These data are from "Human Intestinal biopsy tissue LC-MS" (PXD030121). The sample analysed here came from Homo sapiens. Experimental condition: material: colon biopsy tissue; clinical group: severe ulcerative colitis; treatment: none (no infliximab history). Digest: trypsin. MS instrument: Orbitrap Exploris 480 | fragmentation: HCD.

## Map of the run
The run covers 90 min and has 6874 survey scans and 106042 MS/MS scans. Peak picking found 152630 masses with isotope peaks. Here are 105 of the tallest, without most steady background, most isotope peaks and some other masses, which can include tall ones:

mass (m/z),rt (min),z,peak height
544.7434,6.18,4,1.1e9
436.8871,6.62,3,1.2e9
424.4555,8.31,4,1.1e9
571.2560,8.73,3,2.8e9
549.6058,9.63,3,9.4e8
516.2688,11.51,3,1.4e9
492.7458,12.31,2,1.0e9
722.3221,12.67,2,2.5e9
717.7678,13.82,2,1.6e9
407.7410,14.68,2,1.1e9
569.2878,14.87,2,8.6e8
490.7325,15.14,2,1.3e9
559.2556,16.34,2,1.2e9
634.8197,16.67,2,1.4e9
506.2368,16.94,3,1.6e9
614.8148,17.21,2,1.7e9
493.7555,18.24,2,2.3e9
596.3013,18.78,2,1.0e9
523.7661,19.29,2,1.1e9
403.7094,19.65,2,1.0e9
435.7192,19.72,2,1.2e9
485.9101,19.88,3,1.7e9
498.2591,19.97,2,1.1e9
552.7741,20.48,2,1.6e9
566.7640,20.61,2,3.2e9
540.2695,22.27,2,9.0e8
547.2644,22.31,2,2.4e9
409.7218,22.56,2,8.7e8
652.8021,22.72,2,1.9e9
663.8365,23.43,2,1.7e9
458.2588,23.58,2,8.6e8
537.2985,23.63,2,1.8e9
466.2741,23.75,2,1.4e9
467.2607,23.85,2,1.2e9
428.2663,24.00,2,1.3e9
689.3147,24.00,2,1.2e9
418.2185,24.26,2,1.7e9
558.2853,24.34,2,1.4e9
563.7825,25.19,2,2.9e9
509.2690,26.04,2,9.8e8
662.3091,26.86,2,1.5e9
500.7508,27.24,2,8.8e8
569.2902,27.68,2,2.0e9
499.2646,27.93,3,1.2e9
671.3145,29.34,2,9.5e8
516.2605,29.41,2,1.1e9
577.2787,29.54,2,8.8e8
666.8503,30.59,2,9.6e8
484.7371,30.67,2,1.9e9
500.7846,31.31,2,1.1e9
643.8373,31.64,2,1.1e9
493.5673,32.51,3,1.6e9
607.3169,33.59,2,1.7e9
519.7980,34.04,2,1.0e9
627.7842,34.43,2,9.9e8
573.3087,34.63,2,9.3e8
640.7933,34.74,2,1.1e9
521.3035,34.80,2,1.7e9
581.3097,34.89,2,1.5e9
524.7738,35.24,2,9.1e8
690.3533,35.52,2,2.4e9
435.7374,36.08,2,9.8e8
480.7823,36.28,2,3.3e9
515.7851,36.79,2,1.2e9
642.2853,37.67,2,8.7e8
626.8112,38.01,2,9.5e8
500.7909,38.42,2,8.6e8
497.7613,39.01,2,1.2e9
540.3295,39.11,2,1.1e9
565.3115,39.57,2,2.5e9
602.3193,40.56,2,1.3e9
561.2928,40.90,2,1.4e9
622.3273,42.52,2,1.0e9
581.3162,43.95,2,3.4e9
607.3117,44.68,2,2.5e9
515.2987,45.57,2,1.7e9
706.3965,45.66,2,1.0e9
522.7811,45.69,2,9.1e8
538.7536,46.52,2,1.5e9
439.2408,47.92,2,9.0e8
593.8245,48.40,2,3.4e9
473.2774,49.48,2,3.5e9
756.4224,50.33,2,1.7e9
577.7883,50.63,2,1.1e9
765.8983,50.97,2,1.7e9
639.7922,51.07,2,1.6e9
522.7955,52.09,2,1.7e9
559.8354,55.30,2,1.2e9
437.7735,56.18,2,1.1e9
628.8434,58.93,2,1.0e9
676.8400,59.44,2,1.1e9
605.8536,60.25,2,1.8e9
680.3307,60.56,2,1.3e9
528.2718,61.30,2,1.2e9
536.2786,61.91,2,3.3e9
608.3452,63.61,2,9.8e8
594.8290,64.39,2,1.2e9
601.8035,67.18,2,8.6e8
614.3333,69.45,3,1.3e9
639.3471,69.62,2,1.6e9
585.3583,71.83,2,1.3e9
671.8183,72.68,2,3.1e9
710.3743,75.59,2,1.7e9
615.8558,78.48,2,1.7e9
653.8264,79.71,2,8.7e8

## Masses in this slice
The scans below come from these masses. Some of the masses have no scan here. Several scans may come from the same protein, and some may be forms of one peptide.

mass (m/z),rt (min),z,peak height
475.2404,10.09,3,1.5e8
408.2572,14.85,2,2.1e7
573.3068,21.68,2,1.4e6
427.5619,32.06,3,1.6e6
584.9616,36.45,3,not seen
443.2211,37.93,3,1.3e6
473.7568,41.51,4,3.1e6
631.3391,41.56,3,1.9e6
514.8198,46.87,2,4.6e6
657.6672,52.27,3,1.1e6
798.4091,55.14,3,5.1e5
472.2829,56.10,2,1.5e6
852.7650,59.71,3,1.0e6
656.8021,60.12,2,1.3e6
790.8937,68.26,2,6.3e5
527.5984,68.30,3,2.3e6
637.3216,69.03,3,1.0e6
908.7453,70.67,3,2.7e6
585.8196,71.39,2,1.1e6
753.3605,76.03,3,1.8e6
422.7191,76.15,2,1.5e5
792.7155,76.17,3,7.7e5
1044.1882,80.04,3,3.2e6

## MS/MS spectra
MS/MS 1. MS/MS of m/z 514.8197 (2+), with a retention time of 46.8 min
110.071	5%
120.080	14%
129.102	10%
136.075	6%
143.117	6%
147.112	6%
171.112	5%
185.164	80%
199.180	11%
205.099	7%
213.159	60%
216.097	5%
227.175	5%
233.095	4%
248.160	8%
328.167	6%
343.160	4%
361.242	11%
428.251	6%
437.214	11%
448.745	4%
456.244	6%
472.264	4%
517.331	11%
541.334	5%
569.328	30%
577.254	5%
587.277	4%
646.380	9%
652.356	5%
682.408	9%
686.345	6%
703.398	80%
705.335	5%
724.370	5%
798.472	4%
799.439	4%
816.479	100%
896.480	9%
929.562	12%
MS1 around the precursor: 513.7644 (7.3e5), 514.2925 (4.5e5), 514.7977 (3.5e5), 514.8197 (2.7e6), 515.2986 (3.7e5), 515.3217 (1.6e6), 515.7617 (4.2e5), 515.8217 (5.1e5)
Plausible peptides:
#1 VLLGEGVLTK - 50%
#2 VLIGEGVLTK - 50%
Leucine and isoleucine cannot be told apart here.
Protein: Pleckstrin homology domain-containing family F member 1 (PLEKHF1, Q96S99) (or a close relative)
Fragment matches for the leading candidate:
129.102: y(1)-H2O
143.117: int(LG-CO)
147.112: y(1)
171.112: int(LG)
185.164: a(2)
199.180: int(LL-CO)
213.159: b(2)
227.175: int(LL)
248.160: y(2)
343.160: int(GEGV)
361.242: y(3)
517.331: y(5)
541.334: a(6)
569.328: b(6)
646.380: y(6)
703.398: y(7)
798.472: y(8)-H2O
816.479: y(8)
929.562: y(9)

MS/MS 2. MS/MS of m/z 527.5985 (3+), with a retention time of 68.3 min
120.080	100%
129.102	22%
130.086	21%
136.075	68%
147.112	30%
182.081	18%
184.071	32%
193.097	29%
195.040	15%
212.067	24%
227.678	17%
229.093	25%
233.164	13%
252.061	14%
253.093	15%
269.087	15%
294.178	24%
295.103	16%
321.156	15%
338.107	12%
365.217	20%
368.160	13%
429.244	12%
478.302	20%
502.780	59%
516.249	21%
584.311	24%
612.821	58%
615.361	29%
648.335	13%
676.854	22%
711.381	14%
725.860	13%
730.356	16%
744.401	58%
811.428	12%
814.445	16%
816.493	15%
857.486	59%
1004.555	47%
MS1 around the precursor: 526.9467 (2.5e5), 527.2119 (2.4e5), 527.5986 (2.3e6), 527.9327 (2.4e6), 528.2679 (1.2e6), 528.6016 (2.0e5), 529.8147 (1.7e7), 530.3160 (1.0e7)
Plausible peptides:
#1 NNGAGYFLEHLAFK - 99%
Protein: Cytochrome b-c1 complex subunit 1, mitochondrial (UQCRC1, P31930)
Fragment matches:
120.080: F immonium
129.102: y(1)-H2O
130.086: y(1)-NH3
136.075: Y immonium
147.112: y(1)
212.067: b(2)-NH3
229.093: b(2)
269.087: b(3)-NH3
294.178: y(2)
365.217: y(3)
368.160: int(GYF)
429.244: y(7)^2+
478.302: y(4)
502.780: y(8)^2+
584.311: y(9)^2+
612.821: y(10)^2+
615.361: y(5)
648.335: y(11)^2+
676.854: y(12)^2+
744.401: y(6)
857.486: y(7)
1004.555: y(8)

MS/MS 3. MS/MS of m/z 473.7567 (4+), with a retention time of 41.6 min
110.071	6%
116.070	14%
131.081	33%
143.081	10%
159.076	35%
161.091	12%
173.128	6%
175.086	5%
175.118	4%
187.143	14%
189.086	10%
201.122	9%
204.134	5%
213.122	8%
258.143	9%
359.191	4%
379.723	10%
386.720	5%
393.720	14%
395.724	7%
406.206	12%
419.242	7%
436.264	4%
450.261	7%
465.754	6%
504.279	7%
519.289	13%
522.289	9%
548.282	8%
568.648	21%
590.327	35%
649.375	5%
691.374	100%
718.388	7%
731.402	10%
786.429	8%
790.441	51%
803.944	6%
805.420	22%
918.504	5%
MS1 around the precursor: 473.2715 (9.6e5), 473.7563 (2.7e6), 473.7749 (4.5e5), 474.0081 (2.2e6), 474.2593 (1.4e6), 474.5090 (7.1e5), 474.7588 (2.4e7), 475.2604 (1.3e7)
Plausible peptides:
#1 STPGLRPQHLSGLEMIR - 99%
Protein: RNA 3'-terminal phosphate cyclase (RTCA, O00442)
Fragment matches:
110.071: H immonium
161.091: a(2)
175.118: y(1)
189.086: b(2)
258.143: a(3)
419.242: y(3)
548.282: y(4)
568.648: y(15)^3+
649.375: int(PGLRPQ)
718.388: y(6)
803.944: y(14)^2+
805.420: y(7)
918.504: y(8)

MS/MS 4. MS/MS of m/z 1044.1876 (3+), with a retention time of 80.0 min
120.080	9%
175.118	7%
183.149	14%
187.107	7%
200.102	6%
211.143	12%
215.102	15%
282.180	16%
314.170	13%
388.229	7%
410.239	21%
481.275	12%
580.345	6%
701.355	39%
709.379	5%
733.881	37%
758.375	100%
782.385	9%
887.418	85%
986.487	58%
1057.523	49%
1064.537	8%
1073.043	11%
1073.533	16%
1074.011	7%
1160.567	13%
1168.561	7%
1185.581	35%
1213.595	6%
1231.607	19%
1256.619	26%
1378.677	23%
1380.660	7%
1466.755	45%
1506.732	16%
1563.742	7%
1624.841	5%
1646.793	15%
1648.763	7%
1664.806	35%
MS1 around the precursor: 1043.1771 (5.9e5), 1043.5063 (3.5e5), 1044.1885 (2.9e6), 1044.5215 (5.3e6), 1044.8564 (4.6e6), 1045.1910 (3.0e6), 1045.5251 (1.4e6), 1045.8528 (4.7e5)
Plausible peptides:
#1 DVVFNYLHATAFQGTPLAQAVEGPSENVR - 99%
Protein: Cytochrome b-c1 complex subunit 1, mitochondrial (UQCRC1, P31930)
Fragment matches:
120.080: F immonium
175.118: y(1)
183.149: int(PL-CO)
187.107: a(2)
200.102: int(AQ)
211.143: int(PL)
215.102: b(2)
282.180: int(PLA)
314.170: b(3)
388.229: y(3)
410.239: int(PLAQ)
481.275: int(PLAQA)
580.345: int(PLAQAV)
701.355: y(6)
733.881: y(14)^2+
758.375: y(7)
782.385: b(14)^2+
887.418: y(8)
986.487: y(9)
1057.523: y(10)
1073.043: b(20)^2+
1160.567: b(10)
1168.561: y(11)-NH3
1185.581: y(11)
1213.595: b(11)-H2O
1231.607: b(11)
1256.619: y(12)
1378.677: b(12)
1466.755: y(14)
1506.732: b(13)
1563.742: b(14)
1646.793: b(15)-H2O
1664.806: b(15)

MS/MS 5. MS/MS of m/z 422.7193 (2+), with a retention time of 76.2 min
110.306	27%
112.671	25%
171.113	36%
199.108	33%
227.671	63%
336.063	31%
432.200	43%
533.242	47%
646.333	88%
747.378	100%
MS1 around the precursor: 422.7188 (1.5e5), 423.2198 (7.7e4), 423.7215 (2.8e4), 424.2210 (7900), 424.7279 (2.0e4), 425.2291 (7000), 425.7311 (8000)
Plausible peptides:
#1 PTLTPC[Carbamidomethyl]R - 99%
Protein: Cytochrome b-c1 complex subunit 1, mitochondrial (UQCRC1, P31930)
Fragment matches:
171.113: a(2)
199.108: b(2)
432.200: y(3)
533.242: y(4)
646.333: y(5)
747.378: y(6)

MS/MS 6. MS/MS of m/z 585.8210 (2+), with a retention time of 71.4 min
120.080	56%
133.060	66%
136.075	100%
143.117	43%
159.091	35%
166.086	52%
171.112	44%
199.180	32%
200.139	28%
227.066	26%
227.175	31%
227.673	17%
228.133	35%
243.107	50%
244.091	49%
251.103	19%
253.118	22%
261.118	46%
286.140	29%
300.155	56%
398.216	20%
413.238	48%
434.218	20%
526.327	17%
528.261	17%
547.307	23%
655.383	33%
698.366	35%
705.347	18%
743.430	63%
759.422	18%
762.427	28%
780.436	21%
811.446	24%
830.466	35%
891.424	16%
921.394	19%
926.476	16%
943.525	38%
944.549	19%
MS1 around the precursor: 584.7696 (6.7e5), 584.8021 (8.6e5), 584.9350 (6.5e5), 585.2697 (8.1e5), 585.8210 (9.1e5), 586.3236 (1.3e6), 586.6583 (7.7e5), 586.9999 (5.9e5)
Plausible peptides:
#1 AVELLGDIVQN - 99%
Protein: Cytochrome b-c1 complex subunit 1, mitochondrial (UQCRC1, P31930)
Fragment matches:
133.060: y(1)
143.117: a(2)
171.112: b(2)
243.107: y(2)-H2O
244.091: y(2)-NH3
261.118: y(2)
286.140: int(LGD)
300.155: b(3)
413.238: b(4)
526.327: b(5)
698.366: b(7)
811.446: b(8)

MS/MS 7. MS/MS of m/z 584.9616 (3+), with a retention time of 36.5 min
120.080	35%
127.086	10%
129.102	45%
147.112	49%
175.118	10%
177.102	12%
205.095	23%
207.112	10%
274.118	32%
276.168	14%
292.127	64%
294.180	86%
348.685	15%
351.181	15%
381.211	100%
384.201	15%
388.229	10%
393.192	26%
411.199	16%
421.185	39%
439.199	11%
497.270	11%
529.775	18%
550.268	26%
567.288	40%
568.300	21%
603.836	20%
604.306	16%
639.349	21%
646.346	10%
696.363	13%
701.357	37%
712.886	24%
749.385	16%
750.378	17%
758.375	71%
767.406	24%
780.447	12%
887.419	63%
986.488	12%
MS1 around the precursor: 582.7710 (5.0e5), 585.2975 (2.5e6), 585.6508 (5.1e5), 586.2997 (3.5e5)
Against scan 4, this peptide measures about 1377.68 Da lighter. The peaks in common include that scan's y(1), y(3), y(6), y(7), y(8) and y(9).
Plausible peptides:
#1 QGTPLAQAVEGPSENVR - 90%
Protein: Cytochrome b-c1 complex subunit 1, mitochondrial (UQCRC1, P31930)
Fragment matches:
175.118: y(1)
351.181: y(6)^2+
388.229: y(3)
497.270: b(5)
568.300: b(6)
604.306: y(5)
696.363: b(7)
701.357: y(6)
749.385: b(8)-H2O
750.378: b(8)-NH3
758.375: y(7)
767.406: b(8)
887.419: y(8)
986.488: y(9)

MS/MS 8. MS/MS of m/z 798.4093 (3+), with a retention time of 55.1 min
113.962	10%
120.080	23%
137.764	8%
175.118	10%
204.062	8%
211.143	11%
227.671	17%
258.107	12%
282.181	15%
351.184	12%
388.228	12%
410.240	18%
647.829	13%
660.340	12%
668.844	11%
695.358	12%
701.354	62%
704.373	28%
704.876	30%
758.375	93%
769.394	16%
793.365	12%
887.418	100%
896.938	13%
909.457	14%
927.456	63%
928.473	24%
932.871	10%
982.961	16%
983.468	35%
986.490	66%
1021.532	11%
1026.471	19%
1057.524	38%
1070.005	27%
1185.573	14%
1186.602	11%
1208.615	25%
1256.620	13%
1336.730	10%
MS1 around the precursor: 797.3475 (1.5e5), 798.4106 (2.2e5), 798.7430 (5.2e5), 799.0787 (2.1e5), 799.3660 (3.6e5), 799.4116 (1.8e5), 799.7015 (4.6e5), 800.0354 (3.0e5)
Compared with scan 7, this peptide measures about 640.34 Da heavier. Recurring here: that scan's y(1), y(3), y(6), y(6)^2+, y(7), y(8) and y(9).
Plausible peptides:
#1 LHATAFQGTPLAQAVEGPSENVR - 99%
Protein: Cytochrome b-c1 complex subunit 1, mitochondrial (UQCRC1, P31930)
Fragment matches:
120.080: F immonium
175.118: y(1)
211.143: int(PL)
282.181: int(PLA)
351.184: y(6)^2+
388.228: y(3)
410.240: int(PLAQ)
660.340: b(13)-NH3^2+
668.844: b(13)^2+
695.358: b(14)-H2O^2+
701.354: y(6)
704.373: b(14)^2+
704.876: b(14)^2+ isotope
758.375: y(7)
769.394: b(7)
887.418: y(8)
909.457: b(9)-H2O
927.456: b(9)
986.490: y(9)
1057.524: y(10)
1185.573: y(11)
1256.620: y(12)

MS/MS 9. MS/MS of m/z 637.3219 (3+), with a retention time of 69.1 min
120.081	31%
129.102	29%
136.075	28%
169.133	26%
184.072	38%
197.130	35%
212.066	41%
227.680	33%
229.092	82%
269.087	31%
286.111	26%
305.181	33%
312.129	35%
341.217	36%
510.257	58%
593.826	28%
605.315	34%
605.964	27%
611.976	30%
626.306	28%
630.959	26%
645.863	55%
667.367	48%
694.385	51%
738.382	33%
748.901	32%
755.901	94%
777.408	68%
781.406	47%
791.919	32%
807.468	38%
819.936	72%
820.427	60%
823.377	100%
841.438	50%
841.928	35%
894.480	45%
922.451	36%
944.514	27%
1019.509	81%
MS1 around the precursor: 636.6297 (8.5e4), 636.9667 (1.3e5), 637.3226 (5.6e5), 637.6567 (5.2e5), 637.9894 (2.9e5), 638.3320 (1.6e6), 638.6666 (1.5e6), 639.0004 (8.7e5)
Compared with scan 2, the neutral mass is about 329.17 Da heavier. The peaks in common include that scan's b(2). Shifted by that mass, divided by the ion's charge: that scan's y(3) to 694.385 (y(6) here), y(4) to 807.468 (y(7) here), y(5) to 944.514 (y(8) here), y(7)^2+ to 593.826 (y(10)^2+ here), y(8)^2+ to 667.367 (y(11)^2+ here).
Plausible peptides:
#1 NNGAGYFLEHLAFK[Carbamyl]GTK - 80%
#2 something unlisted - 20%
Protein: Cytochrome b-c1 complex subunit 1, mitochondrial (UQCRC1, P31930), if the peptide is right
Fragment matches:
120.081: F immonium
129.102: y(1)-H2O
136.075: Y immonium
212.066: b(2)-NH3
229.092: b(2)
269.087: b(3)-NH3
286.111: b(3)
305.181: y(3)
593.826: y(10)^2+
667.367: y(11)^2+
694.385: y(6)
748.901: y(12)^2+
777.408: y(13)^2+
807.468: y(7)
823.377: b(15)-NH3^2+
841.438: y(15)^2+
944.514: y(8)

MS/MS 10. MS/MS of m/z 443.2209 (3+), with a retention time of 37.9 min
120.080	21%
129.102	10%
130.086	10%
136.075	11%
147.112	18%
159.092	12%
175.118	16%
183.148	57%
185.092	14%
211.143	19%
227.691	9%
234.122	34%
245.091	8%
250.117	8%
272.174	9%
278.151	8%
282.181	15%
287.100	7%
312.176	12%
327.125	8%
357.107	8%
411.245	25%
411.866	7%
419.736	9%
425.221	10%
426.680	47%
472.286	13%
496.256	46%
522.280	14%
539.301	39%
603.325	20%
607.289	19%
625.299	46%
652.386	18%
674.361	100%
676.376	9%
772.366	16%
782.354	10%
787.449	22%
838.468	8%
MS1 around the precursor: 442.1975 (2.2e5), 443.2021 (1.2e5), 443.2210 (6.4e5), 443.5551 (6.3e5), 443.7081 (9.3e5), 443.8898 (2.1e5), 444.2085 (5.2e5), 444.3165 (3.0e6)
Plausible peptides:
#1 DPNYWIQVHR - 99%
Protein: Partitioning defective 3 homolog (PARD3, Q8TEW0)
Fragment matches:
136.075: Y immonium
159.092: W immonium
175.118: y(1)
185.092: a(2)
312.176: y(2)
327.125: b(3)
411.245: y(3)
419.736: y(6)^2+
522.280: y(4)-NH3
539.301: y(4)
652.386: y(5)
838.468: y(6)

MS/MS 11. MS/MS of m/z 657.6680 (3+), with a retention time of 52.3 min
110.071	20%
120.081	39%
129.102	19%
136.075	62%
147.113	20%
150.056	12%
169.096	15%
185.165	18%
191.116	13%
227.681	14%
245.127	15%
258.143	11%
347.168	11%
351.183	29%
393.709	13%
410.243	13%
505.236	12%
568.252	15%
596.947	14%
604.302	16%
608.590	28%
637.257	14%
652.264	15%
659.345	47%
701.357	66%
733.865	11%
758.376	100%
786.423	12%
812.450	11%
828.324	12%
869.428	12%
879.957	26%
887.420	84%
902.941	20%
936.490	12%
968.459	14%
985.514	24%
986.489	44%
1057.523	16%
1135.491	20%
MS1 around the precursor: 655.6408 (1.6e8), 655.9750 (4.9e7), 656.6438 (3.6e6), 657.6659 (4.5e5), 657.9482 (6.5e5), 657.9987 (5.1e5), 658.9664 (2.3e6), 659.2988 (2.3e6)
Relative to scan 7, this peptide measures about 218.12 Da heavier. Recurring here: scan 7's y(5), y(6), y(6)^2+, y(7), y(8) and y(9). Shifted by that mass: scan 7's b(6) to 786.423 (b(8) here), b(8) to 985.514 (b(10) here).
Plausible peptides:
#1 AFQGTPLAQAVEGPSENVR - 99%
Protein: Cytochrome b-c1 complex subunit 1, mitochondrial (UQCRC1, P31930)
Fragment matches:
120.081: F immonium
191.116: a(2)
347.168: b(3)
351.183: y(6)^2+
505.236: b(5)
604.302: y(5)
701.357: y(6)
758.376: y(7)
786.423: b(8)
887.420: y(8)
985.514: b(10)
986.489: y(9)
1057.523: y(10)

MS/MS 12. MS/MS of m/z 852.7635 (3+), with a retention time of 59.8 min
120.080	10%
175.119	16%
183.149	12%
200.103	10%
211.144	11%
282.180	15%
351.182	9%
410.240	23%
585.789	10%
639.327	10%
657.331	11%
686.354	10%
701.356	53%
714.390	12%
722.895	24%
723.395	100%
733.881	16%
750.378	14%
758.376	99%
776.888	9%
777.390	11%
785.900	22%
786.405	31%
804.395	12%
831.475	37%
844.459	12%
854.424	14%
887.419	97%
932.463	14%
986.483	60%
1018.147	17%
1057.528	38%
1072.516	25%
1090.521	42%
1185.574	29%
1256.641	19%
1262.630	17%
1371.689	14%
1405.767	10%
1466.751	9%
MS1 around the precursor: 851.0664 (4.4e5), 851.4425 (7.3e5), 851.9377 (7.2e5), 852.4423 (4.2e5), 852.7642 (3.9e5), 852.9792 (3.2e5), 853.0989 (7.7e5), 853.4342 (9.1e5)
Against scan 8, this peptide measures about 163.06 Da heavier. Recurring here: that scan's y(1), y(6), y(6)^2+, y(7), y(8), y(9), y(10) and y(11). Shifted by that mass, divided by the ion's charge: scan 8's b(7) to 932.463 (b(8) here), b(9) to 1090.521 (b(10) here), b(13)^2+ to 750.378 (b(14)^2+ here), b(14)^2+ to 785.900 (b(15)^2+ here).
Plausible peptides:
#1 YLHATAFQGTPLAQAVEGPSENVR - 99%
Protein: Cytochrome b-c1 complex subunit 1, mitochondrial (UQCRC1, P31930)
Fragment matches:
120.080: F immonium
175.119: y(1)
183.149: int(PL-CO)
200.103: int(AQ)
211.144: int(PL)
282.180: int(PLA)
351.182: y(6)^2+
410.240: int(PLAQ)
585.789: b(11)-NH3^2+
639.327: b(6)-H2O
657.331: b(6)
686.354: b(13)^2+
701.356: y(6)
733.881: y(14)^2+
750.378: b(14)^2+
758.376: y(7)
776.888: b(15)-H2O^2+
777.390: b(15)-NH3^2+
785.900: b(15)^2+
786.405: b(15)^2+ isotope
804.395: b(7)
887.419: y(8)
932.463: b(8)
986.483: y(9)
1057.528: y(10)
1072.516: b(10)-H2O
1090.521: b(10)
1185.574: y(11)
1371.689: b(13)
1466.751: y(14)

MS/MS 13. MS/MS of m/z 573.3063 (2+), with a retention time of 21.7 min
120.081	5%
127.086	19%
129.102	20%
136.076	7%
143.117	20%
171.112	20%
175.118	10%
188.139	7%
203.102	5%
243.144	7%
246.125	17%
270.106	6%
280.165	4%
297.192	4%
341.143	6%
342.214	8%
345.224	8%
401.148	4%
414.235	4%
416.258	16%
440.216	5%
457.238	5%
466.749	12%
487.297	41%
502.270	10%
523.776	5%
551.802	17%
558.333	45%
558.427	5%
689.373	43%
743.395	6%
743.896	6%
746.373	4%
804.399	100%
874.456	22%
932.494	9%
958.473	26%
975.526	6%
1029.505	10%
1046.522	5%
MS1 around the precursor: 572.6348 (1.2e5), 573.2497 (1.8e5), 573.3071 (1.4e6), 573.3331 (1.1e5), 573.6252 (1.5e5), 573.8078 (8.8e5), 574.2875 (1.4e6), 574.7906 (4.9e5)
Plausible peptides:
#1 VAK[Carbamyl]DMAAAAVR - 55%
#2 [Carbamyl]-VAKDMAAAAVR - 35%
The fragments leave the site open.
Protein: RNA 3'-terminal phosphate cyclase (RTCA, O00442)
Fragment matches for the leading candidate:
143.117: a(2)
171.112: b(2)
175.118: y(1)
243.144: int(AK[Carbamyl])
342.214: b(3)
345.224: y(3)
416.258: y(4)
440.216: b(4)-NH3
457.238: b(4)
487.297: y(5)
523.776: y(10)^2+
558.333: y(6)
689.373: y(7)
804.399: y(8)
958.473: y(9)-NH3
1029.505: y(10)-NH3

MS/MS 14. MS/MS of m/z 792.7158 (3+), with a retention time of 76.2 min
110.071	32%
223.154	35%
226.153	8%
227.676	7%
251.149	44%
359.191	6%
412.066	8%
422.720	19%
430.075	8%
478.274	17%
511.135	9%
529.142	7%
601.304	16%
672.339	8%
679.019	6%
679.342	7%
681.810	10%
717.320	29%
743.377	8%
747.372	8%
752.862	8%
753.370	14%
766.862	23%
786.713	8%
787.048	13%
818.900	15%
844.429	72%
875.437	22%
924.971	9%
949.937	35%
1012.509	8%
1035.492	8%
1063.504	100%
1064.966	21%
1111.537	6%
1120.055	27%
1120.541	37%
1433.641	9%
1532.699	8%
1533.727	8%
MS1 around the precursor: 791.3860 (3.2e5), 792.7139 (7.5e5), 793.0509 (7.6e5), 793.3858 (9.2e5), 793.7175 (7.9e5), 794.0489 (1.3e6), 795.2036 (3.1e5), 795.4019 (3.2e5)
Plausible peptides:
#1 HLGGIPWTYAEDAVPTLTPC[Carbamidomethyl]R with a sodium ion in place of a proton (+21.982 Da) (unlocalised) - 40%
#2 something unlisted - 60%
Protein: Cytochrome b-c1 complex subunit 1, mitochondrial (UQCRC1, P31930), if the peptide is right
Fragment matches:
110.071: H immonium
223.154: a(2)
251.149: b(2)
422.720: y(7)^2+
478.274: b(5)
681.810: b(12)^2+
717.320: b(13)^2+
747.372: y(6)
766.862: b(14)^2+
786.713: prec-H2O^3+
787.048: prec-NH3^3+
844.429: y(7)
949.937: y(16)^2+
1012.509: b(19)-H2O^2+
1063.504: y(19)^2+
1111.537: y(10)-H2O
1120.055: y(20)^2+
1433.641: b(13)
1532.699: b(14)

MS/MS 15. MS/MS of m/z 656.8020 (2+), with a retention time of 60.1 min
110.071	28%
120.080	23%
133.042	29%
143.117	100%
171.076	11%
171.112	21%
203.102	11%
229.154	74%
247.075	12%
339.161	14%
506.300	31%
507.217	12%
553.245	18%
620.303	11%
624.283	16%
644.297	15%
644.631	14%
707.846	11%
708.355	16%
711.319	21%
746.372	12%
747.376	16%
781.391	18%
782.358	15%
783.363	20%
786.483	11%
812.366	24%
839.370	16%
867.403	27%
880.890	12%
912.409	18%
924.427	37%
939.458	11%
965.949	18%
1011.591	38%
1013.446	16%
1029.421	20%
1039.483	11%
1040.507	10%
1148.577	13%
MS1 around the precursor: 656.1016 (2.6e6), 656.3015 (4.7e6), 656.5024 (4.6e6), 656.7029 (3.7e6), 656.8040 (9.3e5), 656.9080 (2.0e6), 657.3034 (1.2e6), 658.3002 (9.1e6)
Plausible peptides:
#1 ADLTEYLSTHY - 90%
Protein: Cytochrome b-c1 complex subunit 1, mitochondrial (UQCRC1, P31930)
Fragment matches:
110.071: H immonium
507.217: y(4)
620.303: y(5)
783.363: y(6)
912.409: y(7)
1013.446: y(8)

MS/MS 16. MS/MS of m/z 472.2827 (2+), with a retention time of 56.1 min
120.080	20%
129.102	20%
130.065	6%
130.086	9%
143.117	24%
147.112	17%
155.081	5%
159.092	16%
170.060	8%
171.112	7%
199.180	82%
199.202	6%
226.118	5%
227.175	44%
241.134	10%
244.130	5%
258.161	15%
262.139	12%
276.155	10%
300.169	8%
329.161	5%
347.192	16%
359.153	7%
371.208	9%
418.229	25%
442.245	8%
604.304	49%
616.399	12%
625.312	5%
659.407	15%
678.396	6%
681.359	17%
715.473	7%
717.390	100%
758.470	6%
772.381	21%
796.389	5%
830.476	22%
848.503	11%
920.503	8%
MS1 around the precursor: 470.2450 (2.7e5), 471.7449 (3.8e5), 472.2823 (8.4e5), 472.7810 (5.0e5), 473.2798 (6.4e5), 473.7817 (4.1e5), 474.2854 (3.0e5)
Plausible peptides:
#1 LLLWAAEK - 99%
Protein: Ankyrin repeat domain-containing protein 49 (ANKRD49, Q8WVL7)
Fragment matches:
129.102: y(1)-H2O
130.086: y(1)-NH3
147.112: y(1)
159.092: W immonium
199.180: a(2)
227.175: b(2)
276.155: y(2)
300.169: int(LW)
329.161: int(WAA)
347.192: y(3)
371.208: int(LWA)
418.229: y(4)
442.245: int(LWAA)
604.304: y(5)
717.390: y(6)
830.476: y(7)

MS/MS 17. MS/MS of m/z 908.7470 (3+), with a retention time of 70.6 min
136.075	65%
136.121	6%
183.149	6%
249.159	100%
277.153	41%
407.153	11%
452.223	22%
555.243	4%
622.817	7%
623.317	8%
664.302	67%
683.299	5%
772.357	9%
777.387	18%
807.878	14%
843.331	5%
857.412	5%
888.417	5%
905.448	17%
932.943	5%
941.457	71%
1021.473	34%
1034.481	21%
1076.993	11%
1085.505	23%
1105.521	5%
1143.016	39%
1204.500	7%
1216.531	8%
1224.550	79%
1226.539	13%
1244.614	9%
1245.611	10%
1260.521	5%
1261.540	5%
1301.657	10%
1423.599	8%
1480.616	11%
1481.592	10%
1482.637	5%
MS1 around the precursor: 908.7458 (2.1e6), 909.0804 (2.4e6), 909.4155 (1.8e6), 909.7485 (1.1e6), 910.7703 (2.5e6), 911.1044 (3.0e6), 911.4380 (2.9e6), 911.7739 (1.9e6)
Plausible peptides: unassigned

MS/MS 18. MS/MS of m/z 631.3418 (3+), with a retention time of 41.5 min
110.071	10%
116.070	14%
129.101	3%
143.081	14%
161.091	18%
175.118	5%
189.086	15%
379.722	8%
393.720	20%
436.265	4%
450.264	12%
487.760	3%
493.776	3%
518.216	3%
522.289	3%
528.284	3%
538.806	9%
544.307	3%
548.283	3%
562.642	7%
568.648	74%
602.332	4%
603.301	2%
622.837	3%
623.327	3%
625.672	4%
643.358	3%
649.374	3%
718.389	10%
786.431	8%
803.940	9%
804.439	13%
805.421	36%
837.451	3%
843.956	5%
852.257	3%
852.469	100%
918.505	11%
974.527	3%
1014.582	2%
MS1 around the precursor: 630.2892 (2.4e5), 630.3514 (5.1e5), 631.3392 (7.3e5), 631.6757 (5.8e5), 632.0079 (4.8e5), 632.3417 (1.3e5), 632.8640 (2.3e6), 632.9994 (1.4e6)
Same neutral mass as scan 3, in a different charge state and at about the same time. The peaks in common include scan 3's b(2), y(1), y(4), y(6), y(7), y(8), y(14)^2+ and y(15)^3+.
Plausible peptides:
#1 STPGLRPQHLSGLEMIR - 99%
Protein: RNA 3'-terminal phosphate cyclase (RTCA, O00442)
Fragment matches:
110.071: H immonium
161.091: a(2)
175.118: y(1)
189.086: b(2)
487.760: b(9)^2+
528.284: y(9)^2+
544.307: b(10)^2+
548.283: y(4)
568.648: y(15)^3+
602.332: y(16)^3+
643.358: y(5)-H2O
649.374: int(PGLRPQ)
718.389: y(6)
803.940: y(14)^2+
804.439: y(14)^2+ isotope
805.421: y(7)
837.451: b(8)
843.956: y(15)-NH3^2+
852.469: y(15)^2+
918.505: y(8)

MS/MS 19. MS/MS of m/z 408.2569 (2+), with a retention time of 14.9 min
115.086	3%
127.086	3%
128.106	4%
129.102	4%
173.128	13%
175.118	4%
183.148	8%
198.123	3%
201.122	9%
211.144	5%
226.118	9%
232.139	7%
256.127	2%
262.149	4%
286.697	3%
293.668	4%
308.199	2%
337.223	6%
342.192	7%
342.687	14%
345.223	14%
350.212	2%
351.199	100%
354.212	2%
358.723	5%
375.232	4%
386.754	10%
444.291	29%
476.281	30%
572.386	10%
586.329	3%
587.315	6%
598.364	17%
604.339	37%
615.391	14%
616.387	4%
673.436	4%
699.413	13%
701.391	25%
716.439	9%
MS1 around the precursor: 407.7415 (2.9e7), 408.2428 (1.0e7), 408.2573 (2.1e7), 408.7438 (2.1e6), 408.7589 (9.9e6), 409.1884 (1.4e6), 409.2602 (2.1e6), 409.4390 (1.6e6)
Plausible peptides:
#1 VTK[Carbamyl]VLGR - 90%
Protein: Small ribosomal subunit protein eS28 (RPS28, P62857)
Fragment matches:
173.128: a(2)
175.118: y(1)
201.122: b(2)
232.139: y(2)
308.199: y(5)^2+
345.223: y(3)
350.212: y(6)-NH3^2+
354.212: b(3)-H2O
358.723: y(6)^2+
444.291: y(4)
598.364: y(5)-NH3
615.391: y(5)
699.413: y(6)-NH3
716.439: y(6)

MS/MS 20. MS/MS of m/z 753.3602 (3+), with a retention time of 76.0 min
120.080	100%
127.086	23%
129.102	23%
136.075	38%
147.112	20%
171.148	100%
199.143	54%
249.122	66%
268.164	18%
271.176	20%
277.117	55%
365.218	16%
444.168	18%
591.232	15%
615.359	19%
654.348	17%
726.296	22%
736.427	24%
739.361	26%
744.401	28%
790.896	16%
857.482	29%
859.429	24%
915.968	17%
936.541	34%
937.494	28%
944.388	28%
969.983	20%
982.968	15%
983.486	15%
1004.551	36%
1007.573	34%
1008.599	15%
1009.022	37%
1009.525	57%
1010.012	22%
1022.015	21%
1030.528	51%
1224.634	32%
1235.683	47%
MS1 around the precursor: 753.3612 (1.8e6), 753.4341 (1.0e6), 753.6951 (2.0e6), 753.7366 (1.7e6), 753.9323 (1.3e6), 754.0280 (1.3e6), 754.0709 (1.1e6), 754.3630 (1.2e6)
Compared with scan 2, this peptide measures about 677.29 Da heavier. Shared peaks include scan 2's y(1), y(3), y(5), y(6), y(7) and y(8).
Plausible peptides:
#1 FETEK[Carbamyl]NNGAGYFLEHLAFK - 85%
#2 something unlisted - 15%
Protein: Cytochrome b-c1 complex subunit 1, mitochondrial (UQCRC1, P31930)
Fragment matches:
120.080: F immonium
129.102: y(1)-H2O
136.075: Y immonium
147.112: y(1)
249.122: a(2)
277.117: b(2)
365.218: y(3)
615.359: y(5)
744.401: y(6)
790.896: y(14)^2+
857.482: y(7)
982.968: b(17)^2+
1004.551: y(8)
1224.634: y(10)

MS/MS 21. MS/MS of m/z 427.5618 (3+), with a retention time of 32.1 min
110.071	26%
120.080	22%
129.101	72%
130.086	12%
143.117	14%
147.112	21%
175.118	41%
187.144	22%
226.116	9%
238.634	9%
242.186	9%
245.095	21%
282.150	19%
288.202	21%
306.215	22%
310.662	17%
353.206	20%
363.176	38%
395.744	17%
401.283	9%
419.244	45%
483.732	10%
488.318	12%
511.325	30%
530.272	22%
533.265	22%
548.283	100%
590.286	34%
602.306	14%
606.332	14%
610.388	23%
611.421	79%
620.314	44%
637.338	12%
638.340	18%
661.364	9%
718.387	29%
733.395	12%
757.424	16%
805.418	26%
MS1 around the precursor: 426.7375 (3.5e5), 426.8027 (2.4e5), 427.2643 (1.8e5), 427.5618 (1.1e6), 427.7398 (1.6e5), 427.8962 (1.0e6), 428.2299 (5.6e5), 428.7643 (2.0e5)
Compared with scan 3, the neutral mass is about 611.33 Da lighter. The peaks in common include scan 3's y(1), y(3), y(4), y(6) and y(7).
Plausible peptides:
#1 PQHLSGLEMIR - 99%
Protein: RNA 3'-terminal phosphate cyclase (RTCA, O00442)
Fragment matches:
110.071: H immonium
175.118: y(1)
226.116: b(2)
238.634: b(4)^2+
282.150: b(5)^2+
288.202: y(2)
310.662: b(6)^2+
363.176: b(3)
419.244: y(3)
530.272: y(4)-H2O
548.283: y(4)
602.306: b(6)-H2O
620.314: b(6)
661.364: y(5)
718.387: y(6)
733.395: b(7)
805.418: y(7)

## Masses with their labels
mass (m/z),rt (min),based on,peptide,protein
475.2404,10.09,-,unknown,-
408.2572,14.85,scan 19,VTK[Carbamyl]VLGR,RPS28
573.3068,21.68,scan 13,VAK[Carbamyl]DMAAAAVR (site uncertain),RTCA
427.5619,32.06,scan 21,PQHLSGLEMIR,RTCA
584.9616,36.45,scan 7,QGTPLAQAVEGPSENVR,UQCRC1
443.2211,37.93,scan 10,DPNYWIQVHR,PARD3
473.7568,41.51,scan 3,STPGLRPQHLSGLEMIR,RTCA
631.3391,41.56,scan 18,STPGLRPQHLSGLEMIR,RTCA
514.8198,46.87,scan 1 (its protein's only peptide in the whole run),VLLGEGVLTK (I or L uncertain),PLEKHF1 (or a close relative) (rests on one peptide)
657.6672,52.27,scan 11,AFQGTPLAQAVEGPSENVR,UQCRC1
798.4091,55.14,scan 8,LHATAFQGTPLAQAVEGPSENVR,UQCRC1
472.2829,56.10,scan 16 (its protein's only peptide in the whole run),LLLWAAEK,ANKRD49 (rests on one peptide)
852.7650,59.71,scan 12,YLHATAFQGTPLAQAVEGPSENVR,UQCRC1
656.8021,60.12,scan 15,ADLTEYLSTHY,UQCRC1
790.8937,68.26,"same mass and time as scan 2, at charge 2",NNGAGYFLEHLAFK,UQCRC1
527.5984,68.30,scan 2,NNGAGYFLEHLAFK,UQCRC1
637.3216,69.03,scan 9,NNGAGYFLEHLAFK[Carbamyl]GTK (uncertain),"UQCRC1, if the peptide is right"
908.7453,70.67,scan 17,unknown,-
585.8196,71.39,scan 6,AVELLGDIVQN,UQCRC1
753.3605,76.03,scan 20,FETEK[Carbamyl]NNGAGYFLEHLAFK,UQCRC1
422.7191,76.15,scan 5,PTLTPC[Carbamidomethyl]R,UQCRC1
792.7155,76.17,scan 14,"HLGGIPWTYAEDAVPTLTPC[Carbamidomethyl]R and a sodium ion in place of a proton (+21.982 Da), position not fixed by the fragments (only a guess)","UQCRC1, if the peptide is right"
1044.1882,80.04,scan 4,DVVFNYLHATAFQGTPLAQAVEGPSENVR,UQCRC1

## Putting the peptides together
- Scans 2, 4, 5, 6, 7, 8, 11, 12, 15 and 20: 10 peptides of Cytochrome b-c1 complex subunit 1, mitochondrial (UQCRC1, P31930). These scans cover residues 81-99, 143-153, 181-209, 214-224 and 263-269 of its 480 residues. Scans 9 and 14 may belong here too.
- Scans 3, 13, 18 and 21: 3 peptides of RNA 3'-terminal phosphate cyclase (RTCA, O00442). These scans cover residues 44-60 and 206-216 of its 366 residues.